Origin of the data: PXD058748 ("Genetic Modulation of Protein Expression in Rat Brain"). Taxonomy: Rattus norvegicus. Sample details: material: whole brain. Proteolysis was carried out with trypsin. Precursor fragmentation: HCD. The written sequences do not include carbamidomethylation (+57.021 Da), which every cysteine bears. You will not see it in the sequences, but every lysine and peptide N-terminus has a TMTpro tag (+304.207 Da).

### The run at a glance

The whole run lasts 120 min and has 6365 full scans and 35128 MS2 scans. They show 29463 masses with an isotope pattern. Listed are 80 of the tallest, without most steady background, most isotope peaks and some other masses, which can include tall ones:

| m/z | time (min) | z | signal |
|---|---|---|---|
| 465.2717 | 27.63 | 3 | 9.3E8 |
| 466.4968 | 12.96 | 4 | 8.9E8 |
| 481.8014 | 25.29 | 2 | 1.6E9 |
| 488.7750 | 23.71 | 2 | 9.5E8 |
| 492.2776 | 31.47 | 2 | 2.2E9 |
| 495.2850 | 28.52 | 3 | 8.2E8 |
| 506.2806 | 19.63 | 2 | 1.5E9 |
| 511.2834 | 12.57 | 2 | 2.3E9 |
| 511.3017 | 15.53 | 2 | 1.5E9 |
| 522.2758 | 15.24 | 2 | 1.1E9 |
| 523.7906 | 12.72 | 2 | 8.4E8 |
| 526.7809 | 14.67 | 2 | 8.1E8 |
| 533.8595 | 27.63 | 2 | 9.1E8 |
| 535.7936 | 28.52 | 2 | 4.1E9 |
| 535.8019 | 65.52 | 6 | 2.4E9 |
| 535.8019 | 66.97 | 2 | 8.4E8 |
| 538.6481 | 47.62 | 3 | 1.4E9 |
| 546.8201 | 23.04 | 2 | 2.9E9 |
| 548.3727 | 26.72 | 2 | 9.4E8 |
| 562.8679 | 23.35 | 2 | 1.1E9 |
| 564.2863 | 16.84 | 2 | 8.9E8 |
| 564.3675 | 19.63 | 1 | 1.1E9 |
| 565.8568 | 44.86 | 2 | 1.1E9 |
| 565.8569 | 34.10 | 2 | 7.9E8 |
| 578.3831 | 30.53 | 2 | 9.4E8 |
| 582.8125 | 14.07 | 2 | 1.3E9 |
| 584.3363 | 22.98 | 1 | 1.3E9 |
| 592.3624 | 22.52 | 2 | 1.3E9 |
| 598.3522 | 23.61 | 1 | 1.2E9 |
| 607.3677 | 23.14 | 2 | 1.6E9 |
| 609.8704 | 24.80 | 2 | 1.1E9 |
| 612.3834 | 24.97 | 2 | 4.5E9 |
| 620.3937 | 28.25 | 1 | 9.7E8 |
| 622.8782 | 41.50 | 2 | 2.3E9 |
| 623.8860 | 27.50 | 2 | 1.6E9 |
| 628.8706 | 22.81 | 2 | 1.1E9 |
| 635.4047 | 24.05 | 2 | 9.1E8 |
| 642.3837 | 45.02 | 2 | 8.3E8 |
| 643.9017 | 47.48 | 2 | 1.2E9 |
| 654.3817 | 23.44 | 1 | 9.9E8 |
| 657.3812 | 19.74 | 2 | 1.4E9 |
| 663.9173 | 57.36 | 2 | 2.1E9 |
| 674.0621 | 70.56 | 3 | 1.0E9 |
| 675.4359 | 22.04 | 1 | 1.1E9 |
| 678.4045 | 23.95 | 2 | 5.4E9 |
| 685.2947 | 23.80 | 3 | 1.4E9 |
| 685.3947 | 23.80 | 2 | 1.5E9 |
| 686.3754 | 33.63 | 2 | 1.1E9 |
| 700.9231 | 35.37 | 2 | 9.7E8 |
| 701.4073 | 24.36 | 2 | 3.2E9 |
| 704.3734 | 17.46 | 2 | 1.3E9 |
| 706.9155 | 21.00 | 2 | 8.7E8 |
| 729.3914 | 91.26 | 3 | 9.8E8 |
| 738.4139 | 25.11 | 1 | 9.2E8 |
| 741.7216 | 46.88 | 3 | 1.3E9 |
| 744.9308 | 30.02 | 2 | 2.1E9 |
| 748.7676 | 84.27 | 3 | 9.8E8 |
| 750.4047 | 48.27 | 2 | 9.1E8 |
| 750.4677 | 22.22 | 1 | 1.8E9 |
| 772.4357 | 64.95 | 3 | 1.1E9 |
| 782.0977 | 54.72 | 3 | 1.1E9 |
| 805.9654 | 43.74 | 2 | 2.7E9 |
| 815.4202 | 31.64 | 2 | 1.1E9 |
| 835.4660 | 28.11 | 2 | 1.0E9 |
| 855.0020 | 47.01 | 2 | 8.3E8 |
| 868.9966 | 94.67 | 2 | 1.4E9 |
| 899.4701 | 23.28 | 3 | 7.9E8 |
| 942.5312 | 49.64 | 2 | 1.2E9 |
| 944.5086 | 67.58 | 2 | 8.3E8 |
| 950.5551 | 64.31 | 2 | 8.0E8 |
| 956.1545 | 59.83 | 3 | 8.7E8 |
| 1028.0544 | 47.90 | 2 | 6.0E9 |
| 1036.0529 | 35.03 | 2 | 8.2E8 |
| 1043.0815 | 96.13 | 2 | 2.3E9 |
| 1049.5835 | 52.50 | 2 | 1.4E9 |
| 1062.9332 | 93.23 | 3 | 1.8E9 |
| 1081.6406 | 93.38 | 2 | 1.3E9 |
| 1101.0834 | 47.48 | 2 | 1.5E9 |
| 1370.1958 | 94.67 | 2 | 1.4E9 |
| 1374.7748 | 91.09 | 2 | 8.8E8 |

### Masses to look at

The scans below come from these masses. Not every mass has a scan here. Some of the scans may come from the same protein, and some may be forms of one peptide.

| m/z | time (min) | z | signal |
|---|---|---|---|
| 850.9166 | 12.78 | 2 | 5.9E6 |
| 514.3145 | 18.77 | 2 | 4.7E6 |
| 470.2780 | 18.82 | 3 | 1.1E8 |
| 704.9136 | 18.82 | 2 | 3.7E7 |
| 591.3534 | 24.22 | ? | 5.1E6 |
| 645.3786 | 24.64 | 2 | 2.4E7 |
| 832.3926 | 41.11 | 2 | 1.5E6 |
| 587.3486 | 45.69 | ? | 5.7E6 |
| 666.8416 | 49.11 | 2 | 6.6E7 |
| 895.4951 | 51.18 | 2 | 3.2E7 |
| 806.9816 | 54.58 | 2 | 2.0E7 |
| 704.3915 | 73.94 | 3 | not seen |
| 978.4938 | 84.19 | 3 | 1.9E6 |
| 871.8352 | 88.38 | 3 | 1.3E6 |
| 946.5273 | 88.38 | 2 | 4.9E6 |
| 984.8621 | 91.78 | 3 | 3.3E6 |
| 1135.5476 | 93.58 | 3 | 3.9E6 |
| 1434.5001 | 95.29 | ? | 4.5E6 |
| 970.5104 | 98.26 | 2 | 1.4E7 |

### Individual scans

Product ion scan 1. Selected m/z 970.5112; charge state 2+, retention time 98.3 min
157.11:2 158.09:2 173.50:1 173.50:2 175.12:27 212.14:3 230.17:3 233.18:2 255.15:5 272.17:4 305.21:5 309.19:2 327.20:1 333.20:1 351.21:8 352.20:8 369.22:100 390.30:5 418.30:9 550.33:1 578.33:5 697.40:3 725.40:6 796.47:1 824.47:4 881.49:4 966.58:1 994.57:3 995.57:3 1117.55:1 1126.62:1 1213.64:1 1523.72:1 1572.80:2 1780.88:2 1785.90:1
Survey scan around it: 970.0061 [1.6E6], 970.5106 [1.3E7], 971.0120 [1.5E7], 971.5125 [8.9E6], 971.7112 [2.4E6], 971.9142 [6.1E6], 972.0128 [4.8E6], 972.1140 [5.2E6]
Proposed peptide: LCFVGLMSMIDPPR
Assignment confidence: confident
From: Sodium/potassium-transporting ATPase subunit alpha-2 (Atp1a2, P06686) (or a close relative)
Explained peaks:
369.22	y3
175.12	y1
418.30	b1
352.20	y3-NH3
351.21	y3-H2O
725.40	b3
255.15	y2-NH3
578.33	b2
305.21	whole tag
390.30	a1
272.17	y2
824.47	b4
881.49	b5
697.40	a3
995.57	b6 isotope
994.57	b6
158.09	y1-NH3
157.11	y1-H2O
550.33	a2
796.47	a4
966.58	a6

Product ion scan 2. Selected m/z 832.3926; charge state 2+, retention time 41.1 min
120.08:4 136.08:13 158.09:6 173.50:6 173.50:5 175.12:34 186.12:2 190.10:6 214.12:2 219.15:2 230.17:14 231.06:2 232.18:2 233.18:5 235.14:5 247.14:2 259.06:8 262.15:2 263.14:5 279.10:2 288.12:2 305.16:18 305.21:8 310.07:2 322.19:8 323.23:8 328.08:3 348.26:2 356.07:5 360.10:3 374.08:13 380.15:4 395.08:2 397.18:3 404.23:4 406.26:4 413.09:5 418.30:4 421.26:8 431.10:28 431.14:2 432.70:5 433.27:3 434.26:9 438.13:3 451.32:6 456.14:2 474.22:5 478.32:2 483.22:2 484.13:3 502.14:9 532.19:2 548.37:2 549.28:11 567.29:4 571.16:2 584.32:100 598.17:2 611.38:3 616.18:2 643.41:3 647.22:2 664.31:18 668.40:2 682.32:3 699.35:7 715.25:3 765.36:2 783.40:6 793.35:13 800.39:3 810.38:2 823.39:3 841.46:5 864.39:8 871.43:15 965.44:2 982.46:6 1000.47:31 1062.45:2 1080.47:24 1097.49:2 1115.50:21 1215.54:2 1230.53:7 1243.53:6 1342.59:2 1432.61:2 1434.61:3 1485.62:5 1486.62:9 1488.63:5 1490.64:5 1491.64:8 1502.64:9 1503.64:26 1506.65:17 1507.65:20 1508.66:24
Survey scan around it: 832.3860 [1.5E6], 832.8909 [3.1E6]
Proposed peptide: EDDEATDYVFR
Assignment confidence: confident
From: Small G protein signaling modulator 1 (Sgsm1, A0A8I6A6E1)
Explained peaks:
584.32	y4
175.12	y1
1000.47	y8
1080.47	b7
1115.50	y9
305.16	y2-NH3
664.31	b3
871.43	y7
793.35	b4
136.08	immonium Y
549.28	b2
434.26	b1
305.21	whole tag
421.26	y3
864.39	b5
322.19	y2
1230.53	y10
699.35	y5
158.09	y1-NH3
1243.53	b8
982.46	y8-H2O
263.14	internal YV
235.14	internal YV-CO
120.08	immonium F
406.26	a1
380.15	internal TDY
404.23	y3-NH3
567.29	y4-NH3
823.39	precursor-H2O++
800.39	y6
682.32	y5-NH3
360.10	internal DDE
1062.45	b7-H2O
431.14	internal DDEA
965.44	b6
1342.59	b9
765.36	a4
1215.54	a8
219.15	internal VF-CO
1097.49	y9-H2O
247.14	internal VF
288.12	internal ATD
231.06	internal DD
279.10	internal DY

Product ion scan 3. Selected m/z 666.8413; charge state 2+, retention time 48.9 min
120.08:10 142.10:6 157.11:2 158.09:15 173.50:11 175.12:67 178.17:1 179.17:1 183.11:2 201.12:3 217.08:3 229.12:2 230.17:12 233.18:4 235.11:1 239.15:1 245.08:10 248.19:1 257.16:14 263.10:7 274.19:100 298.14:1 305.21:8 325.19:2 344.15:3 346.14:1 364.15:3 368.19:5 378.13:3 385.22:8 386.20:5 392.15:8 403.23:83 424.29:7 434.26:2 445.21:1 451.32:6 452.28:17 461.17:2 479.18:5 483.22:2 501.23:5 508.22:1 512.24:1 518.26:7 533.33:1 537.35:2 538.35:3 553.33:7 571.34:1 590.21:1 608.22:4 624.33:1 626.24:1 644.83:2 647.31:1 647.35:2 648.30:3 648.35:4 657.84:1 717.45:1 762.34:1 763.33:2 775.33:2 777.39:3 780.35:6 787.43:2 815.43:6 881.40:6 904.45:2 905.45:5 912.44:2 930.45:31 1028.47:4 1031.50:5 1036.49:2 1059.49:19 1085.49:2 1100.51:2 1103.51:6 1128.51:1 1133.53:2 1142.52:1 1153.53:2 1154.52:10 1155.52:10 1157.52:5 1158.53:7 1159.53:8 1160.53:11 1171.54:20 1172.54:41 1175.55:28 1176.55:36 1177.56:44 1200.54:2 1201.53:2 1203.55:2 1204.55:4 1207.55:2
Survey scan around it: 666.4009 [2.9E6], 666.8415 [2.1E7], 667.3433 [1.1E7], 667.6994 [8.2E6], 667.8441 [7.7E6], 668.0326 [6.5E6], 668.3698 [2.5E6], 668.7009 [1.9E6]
Proposed peptide: FTDFDEVR
Assignment confidence: confident
From: Dynamin-3 (Dnm3, Q08877) (or a close relative)
Explained peaks:
274.19	y2
403.23	y3
175.12	y1
930.45	b5
1059.49	b6
452.28	b1
158.09	y1-NH3
257.16	y2-NH3
245.08	internal DE
120.08	immonium F
392.15	internal FDE
385.22	y3-H2O
305.21	whole tag
263.10	internal DF
553.33	b2
424.29	a1
518.26	y4
780.35	y6
815.43	b4
881.40	y7
501.23	y4-NH3
479.18	internal TDFD
386.20	y3-NH3
1031.50	a6
378.13	internal DFD
217.08	internal TD
201.12	internal EV-CO
364.15	internal TDF
344.15	internal DEV
648.30	y5-NH3
763.33	y6-NH3
157.11	y1-H2O
912.44	b5-H2O
787.43	a4
229.12	internal EV
657.84	precursor-H2O++
346.14	internal TDF-H2O
762.34	y6-H2O
235.11	internal DF-CO
647.31	y5-H2O
Another precursor seems to contribute: EVDEQMLSVQSK [z=3] - y1 451.32, b2 533.33, y2 538.35, b3 648.35, b4 777.39, b5 905.45, b6 1036.49

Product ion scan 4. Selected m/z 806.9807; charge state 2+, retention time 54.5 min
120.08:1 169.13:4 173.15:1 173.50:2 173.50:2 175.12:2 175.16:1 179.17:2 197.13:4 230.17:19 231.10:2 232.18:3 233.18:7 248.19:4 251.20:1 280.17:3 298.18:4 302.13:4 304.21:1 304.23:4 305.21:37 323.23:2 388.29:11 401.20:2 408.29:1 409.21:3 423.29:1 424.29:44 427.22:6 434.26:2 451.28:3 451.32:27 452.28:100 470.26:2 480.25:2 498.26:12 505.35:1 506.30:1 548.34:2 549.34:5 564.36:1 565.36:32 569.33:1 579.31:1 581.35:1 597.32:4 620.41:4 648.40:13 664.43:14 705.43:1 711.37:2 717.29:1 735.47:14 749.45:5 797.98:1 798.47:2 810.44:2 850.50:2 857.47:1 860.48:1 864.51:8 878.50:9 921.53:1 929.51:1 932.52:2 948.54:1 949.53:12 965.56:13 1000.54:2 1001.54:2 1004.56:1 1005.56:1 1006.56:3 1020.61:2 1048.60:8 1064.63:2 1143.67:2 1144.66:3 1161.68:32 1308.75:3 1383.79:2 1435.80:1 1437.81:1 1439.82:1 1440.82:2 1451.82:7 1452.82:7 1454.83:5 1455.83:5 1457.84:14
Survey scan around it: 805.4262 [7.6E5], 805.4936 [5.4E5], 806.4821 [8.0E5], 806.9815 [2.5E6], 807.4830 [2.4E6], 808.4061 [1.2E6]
Proposed peptide: FPVTEAVNK
Assignment confidence: confident
From: Plectin (Plec, P30427)
Explained peaks:
452.28	b1
424.29	a1
305.21	whole tag
565.36	y2
1161.68	y8
451.32	y1
735.47	y4
664.43	y3
648.40	b3
965.56	y6
949.53	b6
498.26	internal PVTEA
878.50	b5
864.51	y5
1048.60	b7
427.22	internal PVTE
549.34	b2
749.45	b4
302.13	internal TEA
169.13	internal PV-CO
597.32	internal PVTEAV
298.18	internal PVT
620.41	a3
197.13	internal PV
1144.66	y8-NH3
280.17	internal PVT-H2O
798.47	precursor-NH3++
231.10	internal TE
401.20	internal VTEA
1020.61	a7
1064.63	y7
1143.67	y8-H2O
548.34	y2-NH3
850.50	a5
581.35	y8++
948.54	y6-NH3
921.53	a6
860.48	b5-H2O
120.08	immonium F
797.98	precursor-H2O++

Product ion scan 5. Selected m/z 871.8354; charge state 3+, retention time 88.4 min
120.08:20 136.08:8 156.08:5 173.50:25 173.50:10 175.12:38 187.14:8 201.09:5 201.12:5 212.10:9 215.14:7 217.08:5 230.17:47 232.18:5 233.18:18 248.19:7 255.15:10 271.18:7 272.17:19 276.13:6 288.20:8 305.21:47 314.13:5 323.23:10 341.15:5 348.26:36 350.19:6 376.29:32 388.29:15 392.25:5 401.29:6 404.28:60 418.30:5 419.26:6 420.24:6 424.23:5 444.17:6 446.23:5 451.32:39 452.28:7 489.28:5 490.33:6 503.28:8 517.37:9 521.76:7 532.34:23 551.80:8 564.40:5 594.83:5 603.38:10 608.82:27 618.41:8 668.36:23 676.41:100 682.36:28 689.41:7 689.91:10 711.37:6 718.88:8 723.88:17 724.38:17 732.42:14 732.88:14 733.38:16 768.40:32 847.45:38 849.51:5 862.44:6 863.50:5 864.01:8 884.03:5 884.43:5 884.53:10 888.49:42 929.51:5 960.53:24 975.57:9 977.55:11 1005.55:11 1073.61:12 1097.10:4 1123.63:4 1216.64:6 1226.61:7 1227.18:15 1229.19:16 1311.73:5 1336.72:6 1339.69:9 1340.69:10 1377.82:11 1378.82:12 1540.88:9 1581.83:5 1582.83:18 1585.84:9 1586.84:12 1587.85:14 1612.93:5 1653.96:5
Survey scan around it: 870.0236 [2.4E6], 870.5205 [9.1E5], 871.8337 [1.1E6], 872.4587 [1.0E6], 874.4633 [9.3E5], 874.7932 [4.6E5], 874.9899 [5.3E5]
Proposed peptide: VQAEDLLYGKPDGAFLIR
Assignment confidence: confident
From: Phosphatidylinositol 3-kinase regulatory subunit gamma (Pik3r3, Q63789)
Explained peaks:
676.41	y6
404.28	b1
305.21	whole tag
888.49	y8
847.45	b5
175.12	y1
376.29	a1
960.53	b6
532.34	b2
120.08	immonium F
732.42	b4
1073.61	b7
1378.82	y10 isotope
1377.82	y10
603.38	b3
689.91	y10++ isotope
884.53	y13++ isotope
1540.88	y11
288.20	y2
864.01	b10++ isotope
136.08	immonium Y
689.41	y10++
271.18	y2-NH3
401.29	y3
276.13	internal GAF
444.17	internal QAED
341.15	internal PDGA
884.03	y13++
863.50	b10++
1653.96	y12
1097.10	y17-NH3++

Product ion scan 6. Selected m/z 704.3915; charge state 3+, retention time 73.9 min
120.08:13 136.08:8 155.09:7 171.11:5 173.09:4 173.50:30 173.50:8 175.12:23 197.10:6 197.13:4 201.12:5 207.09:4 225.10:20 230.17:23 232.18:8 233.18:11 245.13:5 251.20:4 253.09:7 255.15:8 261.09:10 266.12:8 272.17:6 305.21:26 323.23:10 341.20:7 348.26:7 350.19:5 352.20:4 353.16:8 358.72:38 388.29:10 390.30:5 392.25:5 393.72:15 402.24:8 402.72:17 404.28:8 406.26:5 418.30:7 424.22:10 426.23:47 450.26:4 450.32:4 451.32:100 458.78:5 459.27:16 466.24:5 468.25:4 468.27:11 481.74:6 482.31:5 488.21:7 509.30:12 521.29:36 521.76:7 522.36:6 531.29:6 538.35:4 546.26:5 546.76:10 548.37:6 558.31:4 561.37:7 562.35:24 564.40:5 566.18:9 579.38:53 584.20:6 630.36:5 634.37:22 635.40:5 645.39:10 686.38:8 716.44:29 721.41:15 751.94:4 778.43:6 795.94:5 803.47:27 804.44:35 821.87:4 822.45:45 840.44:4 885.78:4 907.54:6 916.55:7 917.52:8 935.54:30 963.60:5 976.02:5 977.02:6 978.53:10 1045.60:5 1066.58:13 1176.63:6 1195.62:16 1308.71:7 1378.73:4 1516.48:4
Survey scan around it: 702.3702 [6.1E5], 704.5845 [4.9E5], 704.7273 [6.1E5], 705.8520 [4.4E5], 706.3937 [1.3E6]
Proposed peptide: TDLSTLMELSHQK
Assignment confidence: confident
From: Rho family GTPase 1 (Rnd1, A0ABK0L6G2)
Explained peaks:
451.32	y1
579.38	y2
822.45	b5
358.72	y3++
521.29	b2
804.44	b5-H2O
935.54	b6
716.44	y3
803.47	y4
305.21	whole tag
562.35	y2-NH3
634.37	b3
225.10	internal SH
1195.62	b8
721.41	b4
1066.58	b7
261.09	internal ME
353.16	internal SHQ
402.24	y4++
917.52	b6-H2O
266.12	internal HQ
916.55	y5
561.37	y2-H2O
1308.71	b9
1176.63	y7
197.10	internal SH-CO
907.54	a6
1045.60	y6
406.26	b1
201.12	internal LS
245.13	internal LM
795.94	y11++
458.78	y5++
466.24	internal LSHQ
207.09	internal SH-H2O

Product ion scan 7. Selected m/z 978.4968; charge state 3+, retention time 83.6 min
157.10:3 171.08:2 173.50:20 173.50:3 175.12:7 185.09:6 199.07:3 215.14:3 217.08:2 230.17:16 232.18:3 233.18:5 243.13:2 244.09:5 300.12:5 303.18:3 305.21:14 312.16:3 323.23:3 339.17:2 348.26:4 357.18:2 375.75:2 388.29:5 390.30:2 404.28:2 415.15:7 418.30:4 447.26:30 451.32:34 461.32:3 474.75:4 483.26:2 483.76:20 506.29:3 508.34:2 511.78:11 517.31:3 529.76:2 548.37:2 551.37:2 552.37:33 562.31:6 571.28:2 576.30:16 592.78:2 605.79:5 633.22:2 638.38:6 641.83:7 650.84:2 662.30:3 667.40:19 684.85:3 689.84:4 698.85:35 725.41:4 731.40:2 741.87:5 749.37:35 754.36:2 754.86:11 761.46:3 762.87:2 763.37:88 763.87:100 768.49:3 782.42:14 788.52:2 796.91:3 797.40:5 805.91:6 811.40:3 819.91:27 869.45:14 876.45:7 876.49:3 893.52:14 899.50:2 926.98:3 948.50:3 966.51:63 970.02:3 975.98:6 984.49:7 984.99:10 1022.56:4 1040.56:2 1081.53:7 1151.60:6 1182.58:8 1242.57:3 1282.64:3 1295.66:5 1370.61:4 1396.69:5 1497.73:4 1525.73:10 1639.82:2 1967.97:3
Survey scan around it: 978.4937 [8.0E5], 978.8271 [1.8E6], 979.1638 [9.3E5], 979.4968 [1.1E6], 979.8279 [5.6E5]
Proposed peptide: RGLFDEEMNEILTDPSDDTK
Assignment confidence: confident
From: Plectin (Plec, P30427)
Explained peaks:
763.87	b10++ isotope
763.37	b10++
966.51	y6
698.85	b9++
451.32	y1
552.37	y2
447.26	b5++
819.91	b11++
483.76	y6++
667.40	y3
576.30	b7++
782.42	y4
869.45	y5
305.21	whole tag
893.52	b5
754.86	b10-NH3++
511.78	b6++
1525.73	b10
984.99	b14++ isotope
1182.58	y8
415.15	internal DPSD
1081.53	y7
641.83	b8++
876.45	b12++
984.49	b14++
185.09	internal PS
975.98	b14-NH3++
1151.60	b7
1295.66	y9
244.09	internal NE
1396.69	b9
300.12	internal DPS
474.75	y6-H2O++
689.84	b9-H2O++
1497.73	a10
1022.56	b6
926.98	b13++
761.46	b4-NH3
215.14	internal LT
811.40	b11-NH3++
461.32	b1
1282.64	b8
948.50	y6-H2O
157.10	internal PS-CO
1967.97	b14
199.07	internal TD-H2O
876.49	b5-NH3
754.36	b10-H2O++
217.08	internal TD
243.13	internal EI
357.18	internal NEI
339.17	internal NEI-H2O

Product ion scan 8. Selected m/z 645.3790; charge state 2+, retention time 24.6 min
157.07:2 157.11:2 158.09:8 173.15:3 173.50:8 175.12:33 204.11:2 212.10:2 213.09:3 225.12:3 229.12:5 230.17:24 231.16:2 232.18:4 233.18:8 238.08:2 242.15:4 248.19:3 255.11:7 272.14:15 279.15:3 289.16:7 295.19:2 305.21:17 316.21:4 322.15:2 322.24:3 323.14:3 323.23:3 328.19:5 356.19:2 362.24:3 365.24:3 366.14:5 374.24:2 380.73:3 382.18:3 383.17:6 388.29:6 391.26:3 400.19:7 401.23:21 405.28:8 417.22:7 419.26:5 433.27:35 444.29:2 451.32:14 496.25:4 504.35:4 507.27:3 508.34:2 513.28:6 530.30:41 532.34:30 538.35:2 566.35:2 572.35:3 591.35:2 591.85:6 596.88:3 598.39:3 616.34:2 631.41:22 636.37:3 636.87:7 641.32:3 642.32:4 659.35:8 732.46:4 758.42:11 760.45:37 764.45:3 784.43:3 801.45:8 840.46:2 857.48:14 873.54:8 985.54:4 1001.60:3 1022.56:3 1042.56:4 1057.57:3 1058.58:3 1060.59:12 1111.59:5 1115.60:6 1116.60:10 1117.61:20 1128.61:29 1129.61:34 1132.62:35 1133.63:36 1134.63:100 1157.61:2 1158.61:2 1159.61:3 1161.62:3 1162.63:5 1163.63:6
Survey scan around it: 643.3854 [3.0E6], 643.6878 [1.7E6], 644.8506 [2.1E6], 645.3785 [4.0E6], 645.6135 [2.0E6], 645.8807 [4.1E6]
Proposed peptide: QVVELQNR
Assignment confidence: confident
From: Protein Hook homolog 3 (Hook3, A0A8I5ZWS4)
Explained peaks:
530.30	y4
760.45	b4
433.27	b1
175.12	y1
532.34	b2
631.41	b3
305.21	whole tag
272.14	y2-NH3
857.48	y7
758.42	y6
405.28	a1
873.54	b5
158.09	y1-NH3
659.35	y5
289.16	y2
400.19	y3-NH3
417.22	y3
636.87	precursor-NH3++
513.28	y4-NH3
328.19	internal VVE
732.46	a4
504.35	a2
642.32	y5-NH3
1001.60	b6
636.37	precursor-H2O++
840.46	y7-NH3
157.11	y1-H2O
356.19	internal LQN

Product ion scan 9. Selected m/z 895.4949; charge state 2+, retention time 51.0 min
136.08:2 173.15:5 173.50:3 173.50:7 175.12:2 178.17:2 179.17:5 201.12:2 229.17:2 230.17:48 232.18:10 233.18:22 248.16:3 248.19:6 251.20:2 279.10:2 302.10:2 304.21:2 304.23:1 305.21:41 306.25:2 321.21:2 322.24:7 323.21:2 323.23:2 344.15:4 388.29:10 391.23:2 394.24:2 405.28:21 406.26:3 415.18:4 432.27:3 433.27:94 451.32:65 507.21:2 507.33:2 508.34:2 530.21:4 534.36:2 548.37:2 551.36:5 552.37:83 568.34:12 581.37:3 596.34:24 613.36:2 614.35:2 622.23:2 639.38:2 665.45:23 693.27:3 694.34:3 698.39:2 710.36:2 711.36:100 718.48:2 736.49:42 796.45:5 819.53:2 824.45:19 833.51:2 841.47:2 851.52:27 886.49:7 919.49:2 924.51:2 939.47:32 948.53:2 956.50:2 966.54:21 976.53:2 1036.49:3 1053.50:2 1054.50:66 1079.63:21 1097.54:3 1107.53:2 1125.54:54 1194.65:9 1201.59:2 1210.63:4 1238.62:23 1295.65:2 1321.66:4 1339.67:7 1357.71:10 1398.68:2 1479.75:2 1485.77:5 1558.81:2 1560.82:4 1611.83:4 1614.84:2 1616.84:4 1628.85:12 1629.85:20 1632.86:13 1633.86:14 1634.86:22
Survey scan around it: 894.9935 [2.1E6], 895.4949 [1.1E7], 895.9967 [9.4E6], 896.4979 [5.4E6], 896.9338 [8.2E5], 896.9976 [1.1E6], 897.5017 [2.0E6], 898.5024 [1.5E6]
Proposed peptide: QYDIDDAITK
Assignment confidence: confident
From: a variant or close relative of Plectin (Plec, P30427)
Explained peaks:
711.36	b3
433.27	b1
552.37	y2
1054.50	b6
451.32	y1
1125.54	b7
736.49	y4
305.21	whole tag
939.47	b5
851.52	y5
596.34	b2
665.45	y3
1238.62	b8
405.28	a1
966.54	y6
1079.63	y7
824.45	b4
568.34	a2
1357.71	y9
1194.65	y8
1339.67	b9
886.49	precursor-H2O++
796.45	a4
1321.66	b9-H2O
415.18	internal IDDA
1210.63	a8
344.15	internal DID
1097.54	a7
694.34	b3-NH3
1036.49	b6-H2O
718.48	y4-H2O
534.36	y2-H2O
507.21	internal YDID
302.10	internal DDA
279.10	internal YD
833.51	y5-H2O
136.08	immonium Y
1107.53	b7-H2O
948.53	y6-H2O

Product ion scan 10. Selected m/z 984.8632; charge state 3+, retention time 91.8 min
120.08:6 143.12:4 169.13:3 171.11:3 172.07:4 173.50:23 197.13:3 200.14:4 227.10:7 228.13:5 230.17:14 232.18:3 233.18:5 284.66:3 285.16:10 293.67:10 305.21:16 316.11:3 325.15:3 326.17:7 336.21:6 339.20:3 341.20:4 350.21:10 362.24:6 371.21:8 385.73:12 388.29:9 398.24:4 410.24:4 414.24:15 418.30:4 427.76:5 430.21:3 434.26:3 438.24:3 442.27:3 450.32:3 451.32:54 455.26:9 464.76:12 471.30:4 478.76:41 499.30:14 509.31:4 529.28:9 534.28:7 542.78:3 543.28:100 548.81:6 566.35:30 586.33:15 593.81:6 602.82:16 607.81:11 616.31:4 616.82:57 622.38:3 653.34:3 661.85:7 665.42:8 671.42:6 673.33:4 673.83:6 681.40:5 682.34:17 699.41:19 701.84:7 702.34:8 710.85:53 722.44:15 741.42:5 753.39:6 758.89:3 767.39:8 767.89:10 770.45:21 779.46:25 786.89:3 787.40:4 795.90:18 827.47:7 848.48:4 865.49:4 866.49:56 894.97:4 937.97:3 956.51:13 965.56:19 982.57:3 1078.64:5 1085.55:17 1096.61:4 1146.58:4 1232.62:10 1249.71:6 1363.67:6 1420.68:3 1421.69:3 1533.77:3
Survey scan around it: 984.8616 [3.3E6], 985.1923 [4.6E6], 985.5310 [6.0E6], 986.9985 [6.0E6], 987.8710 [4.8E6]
Proposed peptide: GHSLAGEEFMGLGLGNLVSGGVDK
Assignment confidence: confident
From: Brefeldin A-inhibited guanine nucleotide-exchange protein 2 (Arfgef2, Q7TSU1)
Explained peaks:
543.28	b8++
616.82	b9++
866.49	y6
451.32	y1
710.85	b11++
478.76	b7++
566.35	y2
779.46	y5
770.45	b5
965.56	y7
699.41	b4
795.90	b13++
682.34	b10++
1085.55	b8
305.21	whole tag
414.24	b6++
722.44	y4
586.33	b3
499.30	b2
956.51	b7
385.73	b5++
607.81	b9-H2O++
350.21	b4++
293.67	b3++
285.16	internal LGN
1232.62	b9
767.89	b12++ isotope
767.39	b12++
665.42	y3
702.34	b11-H2O++ isotope
827.47	b6
701.84	b11-H2O++
534.28	b8-H2O++
673.83	b10-H2O++ isotope
120.08	immonium F
362.24	b1
1249.71	y10
1363.67	b10
671.42	a4
681.40	b4-H2O
228.13	internal NL
1078.64	y8
143.12	internal GL-CO
848.48	y6-H2O
673.33	b10-H2O++
200.14	internal NL-CO
398.24	internal LGNL
341.20	b4-H2O++
787.40	b13-H2O++ isotope
471.30	a2
172.07	internal GN
1421.69	b11 isotope
786.89	b13-H2O++
284.66	b3-H2O++
1533.77	b12
937.97	b16++
1420.68	b11
316.11	internal GEE
171.11	internal GL

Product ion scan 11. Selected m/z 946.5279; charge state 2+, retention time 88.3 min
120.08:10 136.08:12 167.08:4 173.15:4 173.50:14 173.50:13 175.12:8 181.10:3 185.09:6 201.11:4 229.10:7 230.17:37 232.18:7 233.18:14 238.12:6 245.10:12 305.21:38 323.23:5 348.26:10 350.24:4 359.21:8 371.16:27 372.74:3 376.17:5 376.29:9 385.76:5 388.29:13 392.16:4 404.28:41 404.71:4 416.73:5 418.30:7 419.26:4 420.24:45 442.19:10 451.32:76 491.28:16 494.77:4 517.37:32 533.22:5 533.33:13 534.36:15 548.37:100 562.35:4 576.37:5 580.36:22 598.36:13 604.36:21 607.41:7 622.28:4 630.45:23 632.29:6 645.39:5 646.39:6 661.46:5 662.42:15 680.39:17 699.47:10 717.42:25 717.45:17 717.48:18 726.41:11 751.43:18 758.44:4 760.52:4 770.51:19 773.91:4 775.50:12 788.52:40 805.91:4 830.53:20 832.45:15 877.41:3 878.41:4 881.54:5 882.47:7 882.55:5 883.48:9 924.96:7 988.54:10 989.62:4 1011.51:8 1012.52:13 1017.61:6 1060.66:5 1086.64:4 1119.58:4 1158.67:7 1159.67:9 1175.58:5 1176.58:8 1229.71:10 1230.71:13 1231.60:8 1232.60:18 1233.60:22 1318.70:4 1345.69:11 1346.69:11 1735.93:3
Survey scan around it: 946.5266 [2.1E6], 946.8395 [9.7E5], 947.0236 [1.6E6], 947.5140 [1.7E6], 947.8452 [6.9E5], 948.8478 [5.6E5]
Proposed peptide: DIFAMEYGIPK
Assignment confidence: confident
From: SID1 transmembrane family member 1 (Sidt1, Q6Q3F5)
Explained peaks:
548.37	y2
451.32	y1
420.24	b1
305.21	whole tag
751.43	b4
680.39	b3
533.33	b2
136.08	immonium Y
120.08	immonium F
1011.51	b6
1231.60	b8
882.47	b5
882.55	y5 isotope
661.46	y3
881.54	y5

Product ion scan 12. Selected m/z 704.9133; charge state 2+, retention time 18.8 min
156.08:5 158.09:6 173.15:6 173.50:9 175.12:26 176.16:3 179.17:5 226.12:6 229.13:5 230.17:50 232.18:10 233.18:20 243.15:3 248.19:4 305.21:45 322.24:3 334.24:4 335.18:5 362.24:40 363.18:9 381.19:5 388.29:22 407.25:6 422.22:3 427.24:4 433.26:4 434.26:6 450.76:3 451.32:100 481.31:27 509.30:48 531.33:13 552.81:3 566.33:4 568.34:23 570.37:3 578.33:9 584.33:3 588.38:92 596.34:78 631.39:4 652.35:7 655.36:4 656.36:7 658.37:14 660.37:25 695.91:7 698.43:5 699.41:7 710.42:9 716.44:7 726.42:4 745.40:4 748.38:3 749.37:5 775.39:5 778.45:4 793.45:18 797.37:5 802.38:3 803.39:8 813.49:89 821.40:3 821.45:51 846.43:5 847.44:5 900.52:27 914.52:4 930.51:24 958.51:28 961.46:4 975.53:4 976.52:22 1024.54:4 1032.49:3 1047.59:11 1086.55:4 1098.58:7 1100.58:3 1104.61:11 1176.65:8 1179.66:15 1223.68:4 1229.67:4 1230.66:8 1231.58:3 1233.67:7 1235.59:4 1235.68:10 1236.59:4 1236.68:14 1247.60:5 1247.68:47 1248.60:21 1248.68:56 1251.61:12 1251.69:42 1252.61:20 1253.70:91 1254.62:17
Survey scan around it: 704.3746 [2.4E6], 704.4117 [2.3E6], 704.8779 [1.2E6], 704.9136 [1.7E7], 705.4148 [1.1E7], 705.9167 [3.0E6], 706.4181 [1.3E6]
Proposed peptide: GFSPQHK
Assignment confidence: confident
From: Protein phosphatase 3 catalytic subunit alpha (Ppp3ca, P63329)
Explained peaks:
451.32	y1
588.38	y2
813.49	y4
596.34	b3
821.45	b5
509.30	b2
305.21	whole tag
362.24	b1
958.51	b6
481.31	a2
900.52	y5
930.51	a6
568.34	a3
793.45	a5
1047.59	y6
578.33	b3-H2O
363.18	internal PQH
699.41	y3-NH3
695.91	precursor-H2O++
716.44	y3
226.12	internal PQ
407.25	y4++
698.43	y3-H2O
334.24	a1
570.37	y2-H2O
450.76	y5++
Another precursor seems to contribute: QEADEATLAR [z=2] - y1 175.12, y5 531.33, y6 660.37, b4 748.38, y7 775.39, y8 846.43

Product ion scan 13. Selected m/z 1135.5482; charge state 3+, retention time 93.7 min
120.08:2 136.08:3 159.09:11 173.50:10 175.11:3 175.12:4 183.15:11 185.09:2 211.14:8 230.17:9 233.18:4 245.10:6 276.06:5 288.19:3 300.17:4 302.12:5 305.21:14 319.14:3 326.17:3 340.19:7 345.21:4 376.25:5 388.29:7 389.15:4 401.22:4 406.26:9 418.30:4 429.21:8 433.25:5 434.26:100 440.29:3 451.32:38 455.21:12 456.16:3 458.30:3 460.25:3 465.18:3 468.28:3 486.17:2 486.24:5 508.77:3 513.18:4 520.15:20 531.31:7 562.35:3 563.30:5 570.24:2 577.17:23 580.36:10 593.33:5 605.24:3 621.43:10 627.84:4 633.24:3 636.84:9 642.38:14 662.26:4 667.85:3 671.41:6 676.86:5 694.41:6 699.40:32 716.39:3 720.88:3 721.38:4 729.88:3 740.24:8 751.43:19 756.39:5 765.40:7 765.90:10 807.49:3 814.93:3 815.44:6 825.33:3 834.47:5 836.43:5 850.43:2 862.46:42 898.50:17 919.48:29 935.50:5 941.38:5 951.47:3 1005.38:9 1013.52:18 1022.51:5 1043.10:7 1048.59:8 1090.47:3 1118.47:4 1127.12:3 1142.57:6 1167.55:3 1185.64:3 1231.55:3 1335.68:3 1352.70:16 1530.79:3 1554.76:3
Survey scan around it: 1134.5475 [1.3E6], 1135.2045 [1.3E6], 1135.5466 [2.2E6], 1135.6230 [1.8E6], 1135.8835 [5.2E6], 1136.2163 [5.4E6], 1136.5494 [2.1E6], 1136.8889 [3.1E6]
Proposed peptide: EPPAYGPM[Oxidation]CDILWSDPLEDFGNEK
Assignment confidence: confident
From: Protein phosphatase 3 catalytic subunit alpha (Ppp3ca, P63329)
Explained peaks:
434.26	b1
862.46	b5
451.32	y1
699.40	b4
919.48	b6
520.15	internal PM[Oxidation]CD
751.43	y4
1013.52	y6
898.50	y5
1352.70	y9
305.21	whole tag
455.21	internal DPLE
159.09	immonium W
183.15	internal PL-CO
580.36	y2
406.26	a1
429.21	internal PPAY
211.14	internal PL
531.31	b2
340.19	internal PLE
1142.57	y7
694.41	y3
671.41	a4
245.10	internal PM[Oxidation]
486.24	internal PPAYG
676.86	y9++
834.47	a5
302.12	internal GPM[Oxidation]
276.06	internal CD
389.15	internal CDI
300.17	internal LW
1554.76	y11
562.35	y2-H2O
326.17	internal DPL
633.24	internal PM[Oxidation]CDI
136.08	immonium Y
465.18	internal YGPM[Oxidation]
667.85	y9-H2O++
1335.68	y9-NH3
120.08	immonium F

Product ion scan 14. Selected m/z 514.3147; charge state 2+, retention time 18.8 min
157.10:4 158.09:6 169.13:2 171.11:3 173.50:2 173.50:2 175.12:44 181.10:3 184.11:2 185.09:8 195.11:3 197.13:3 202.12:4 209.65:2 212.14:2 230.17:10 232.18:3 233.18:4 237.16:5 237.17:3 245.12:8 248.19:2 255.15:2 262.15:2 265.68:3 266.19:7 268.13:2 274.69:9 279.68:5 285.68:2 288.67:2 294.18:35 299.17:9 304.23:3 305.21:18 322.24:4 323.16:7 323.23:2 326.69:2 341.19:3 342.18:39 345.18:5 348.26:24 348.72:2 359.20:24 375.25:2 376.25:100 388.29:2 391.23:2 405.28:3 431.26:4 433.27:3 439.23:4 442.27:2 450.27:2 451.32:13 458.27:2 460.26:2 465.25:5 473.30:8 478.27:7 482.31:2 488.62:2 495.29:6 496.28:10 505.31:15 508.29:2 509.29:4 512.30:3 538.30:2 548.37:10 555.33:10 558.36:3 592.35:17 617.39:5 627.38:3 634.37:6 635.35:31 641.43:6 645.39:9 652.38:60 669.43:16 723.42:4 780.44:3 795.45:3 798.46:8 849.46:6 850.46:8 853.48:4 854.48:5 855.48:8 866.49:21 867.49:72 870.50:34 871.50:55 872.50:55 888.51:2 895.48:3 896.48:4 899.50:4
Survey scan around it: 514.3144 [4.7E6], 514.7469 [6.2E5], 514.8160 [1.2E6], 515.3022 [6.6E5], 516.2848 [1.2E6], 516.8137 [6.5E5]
Proposed peptide: not identified

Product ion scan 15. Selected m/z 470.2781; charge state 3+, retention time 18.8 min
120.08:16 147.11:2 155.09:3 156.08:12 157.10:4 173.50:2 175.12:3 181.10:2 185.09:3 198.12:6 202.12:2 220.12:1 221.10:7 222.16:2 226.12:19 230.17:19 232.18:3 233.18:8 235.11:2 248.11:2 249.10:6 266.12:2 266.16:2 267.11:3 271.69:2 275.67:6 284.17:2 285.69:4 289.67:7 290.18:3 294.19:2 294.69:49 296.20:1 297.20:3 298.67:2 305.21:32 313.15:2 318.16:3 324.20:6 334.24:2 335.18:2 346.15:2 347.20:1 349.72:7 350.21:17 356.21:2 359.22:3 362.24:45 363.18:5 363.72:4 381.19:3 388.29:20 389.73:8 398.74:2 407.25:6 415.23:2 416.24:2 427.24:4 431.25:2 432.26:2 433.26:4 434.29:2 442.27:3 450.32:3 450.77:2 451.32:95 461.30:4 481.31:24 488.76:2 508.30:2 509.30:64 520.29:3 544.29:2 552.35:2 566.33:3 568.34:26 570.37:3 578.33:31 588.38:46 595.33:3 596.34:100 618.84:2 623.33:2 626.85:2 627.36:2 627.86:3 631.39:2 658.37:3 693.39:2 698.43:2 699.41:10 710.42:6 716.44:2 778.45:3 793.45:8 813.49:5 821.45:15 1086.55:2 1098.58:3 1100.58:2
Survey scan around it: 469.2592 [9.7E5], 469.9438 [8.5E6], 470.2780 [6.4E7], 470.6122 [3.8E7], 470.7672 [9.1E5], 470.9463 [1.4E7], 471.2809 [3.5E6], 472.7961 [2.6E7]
The same neutral mass as scan 12, at another charge and at about the same time. Shared peaks include scan 12's b3, b5, y1, y2, y3, y4, y4++ and y5++.
Proposed peptide: GFSPQHK
Assignment confidence: confident
From: Protein phosphatase 3 catalytic subunit alpha (Ppp3ca, P63329)
Explained peaks:
596.34	b3
451.32	y1
509.30	b2
294.69	y2++
588.38	y2
362.24	b1
305.21	whole tag
578.33	b3-H2O
568.34	a3
481.31	a2
226.12	internal PQ
350.21	y3-NH3++
120.08	immonium F
821.45	b5
699.41	y3-NH3
793.45	a5
198.12	internal PQ-CO
407.25	y4++
813.49	y4
363.18	internal PQH
157.10	internal SP-CO
570.37	y2-H2O
185.09	internal SP
698.43	y3-H2O
450.77	y5++
334.24	a1
235.11	internal FS
434.29	y1-NH3
398.74	y4-NH3++
313.15	internal SPQ
266.12	internal QH
693.39	b4
716.44	y3

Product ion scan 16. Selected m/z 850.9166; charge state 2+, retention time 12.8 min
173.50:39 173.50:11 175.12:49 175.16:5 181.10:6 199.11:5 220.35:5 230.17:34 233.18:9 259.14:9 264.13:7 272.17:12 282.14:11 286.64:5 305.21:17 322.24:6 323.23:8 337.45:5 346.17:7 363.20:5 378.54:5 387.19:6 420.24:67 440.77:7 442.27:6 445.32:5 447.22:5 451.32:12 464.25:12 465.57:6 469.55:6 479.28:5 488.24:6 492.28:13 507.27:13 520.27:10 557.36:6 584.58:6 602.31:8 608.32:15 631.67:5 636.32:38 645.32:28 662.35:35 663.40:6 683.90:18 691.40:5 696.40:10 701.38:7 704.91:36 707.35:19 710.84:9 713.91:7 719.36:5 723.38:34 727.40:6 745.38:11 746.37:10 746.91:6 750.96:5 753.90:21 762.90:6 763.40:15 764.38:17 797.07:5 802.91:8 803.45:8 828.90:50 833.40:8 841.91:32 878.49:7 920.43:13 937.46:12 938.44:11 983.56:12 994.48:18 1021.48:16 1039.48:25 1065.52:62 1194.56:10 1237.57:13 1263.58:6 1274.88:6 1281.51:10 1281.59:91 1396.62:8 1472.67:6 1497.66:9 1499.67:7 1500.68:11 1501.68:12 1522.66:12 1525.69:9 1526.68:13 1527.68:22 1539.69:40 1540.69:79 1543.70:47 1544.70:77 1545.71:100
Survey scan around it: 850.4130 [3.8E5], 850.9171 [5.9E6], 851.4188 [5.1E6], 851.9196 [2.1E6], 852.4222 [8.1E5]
Proposed peptide: DSEAGSSTPTTSTR
Assignment confidence: confident
From: SWI/SNF-related matrix-associated actin-dependent regulator of chromatin subfamily A member 4 (Smarca4, Q8K1P7)
Explained peaks:
1281.59	y13
420.24	b1
1065.52	y11
175.12	y1
636.32	b3
662.35	y6
841.91	precursor-H2O++
645.32	y6-NH3
1039.48	b8
707.35	b4
994.48	y10
305.21	whole tag
764.38	b5
1021.48	b8-H2O
763.40	y7
608.32	a3
507.27	b2
920.43	b7-H2O
937.46	y9
464.25	y4
938.44	b7
745.38	y7-H2O
746.37	b5-H2O
1194.56	y12
259.14	y2-NH3
833.40	b6-H2O
346.17	y3-NH3
1263.58	y13-H2O
387.19	internal STPT
488.24	internal PTTST
479.28	a2
363.20	y3
447.22	y4-NH3

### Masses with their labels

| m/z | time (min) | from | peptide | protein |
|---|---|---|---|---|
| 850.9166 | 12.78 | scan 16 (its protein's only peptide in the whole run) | DSEAGSSTPTTSTR | Smarca4 (rests on one peptide) |
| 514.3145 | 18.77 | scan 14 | unassigned | - |
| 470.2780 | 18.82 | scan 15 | GFSPQHK | Ppp3ca |
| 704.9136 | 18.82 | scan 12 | GFSPQHK | Ppp3ca |
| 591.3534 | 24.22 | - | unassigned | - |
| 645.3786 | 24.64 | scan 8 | QVVELQNR | Hook3 |
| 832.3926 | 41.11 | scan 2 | EDDEATDYVFR | Sgsm1 |
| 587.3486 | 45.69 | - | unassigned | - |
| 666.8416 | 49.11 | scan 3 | FTDFDEVR | Dnm3 (or a close relative) |
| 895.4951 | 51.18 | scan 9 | QYDIDDAITK | a variant or close relative of Plec |
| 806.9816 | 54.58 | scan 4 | FPVTEAVNK | Plec |
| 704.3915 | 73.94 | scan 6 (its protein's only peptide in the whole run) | TDLSTLMELSHQK | Rnd1 (rests on one peptide) |
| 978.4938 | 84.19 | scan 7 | RGLFDEEMNEILTDPSDDTK | Plec |
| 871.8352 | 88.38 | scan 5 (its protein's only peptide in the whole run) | VQAEDLLYGKPDGAFLIR | Pik3r3 (rests on one peptide) |
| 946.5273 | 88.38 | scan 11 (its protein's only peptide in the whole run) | DIFAMEYGIPK | Sidt1 (rests on one peptide) |
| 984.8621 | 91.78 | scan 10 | GHSLAGEEFMGLGLGNLVSGGVDK | Arfgef2 |
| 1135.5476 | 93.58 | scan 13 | EPPAYGPM[Oxidation]CDILWSDPLEDFGNEK | Ppp3ca |
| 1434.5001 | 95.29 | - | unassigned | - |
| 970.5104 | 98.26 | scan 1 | LCFVGLMSMIDPPR | Atp1a2 (or a close relative) |

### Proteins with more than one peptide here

- Scans 4, 7 and 9: 3 peptides of Plectin (Plec, P30427) or of its close relatives.
- Scans 12, 13 and 15: 2 peptides of Protein phosphatase 3 catalytic subunit alpha (Ppp3ca, P63329). These scans cover residues 220-243 and 460-466 of its 521 residues.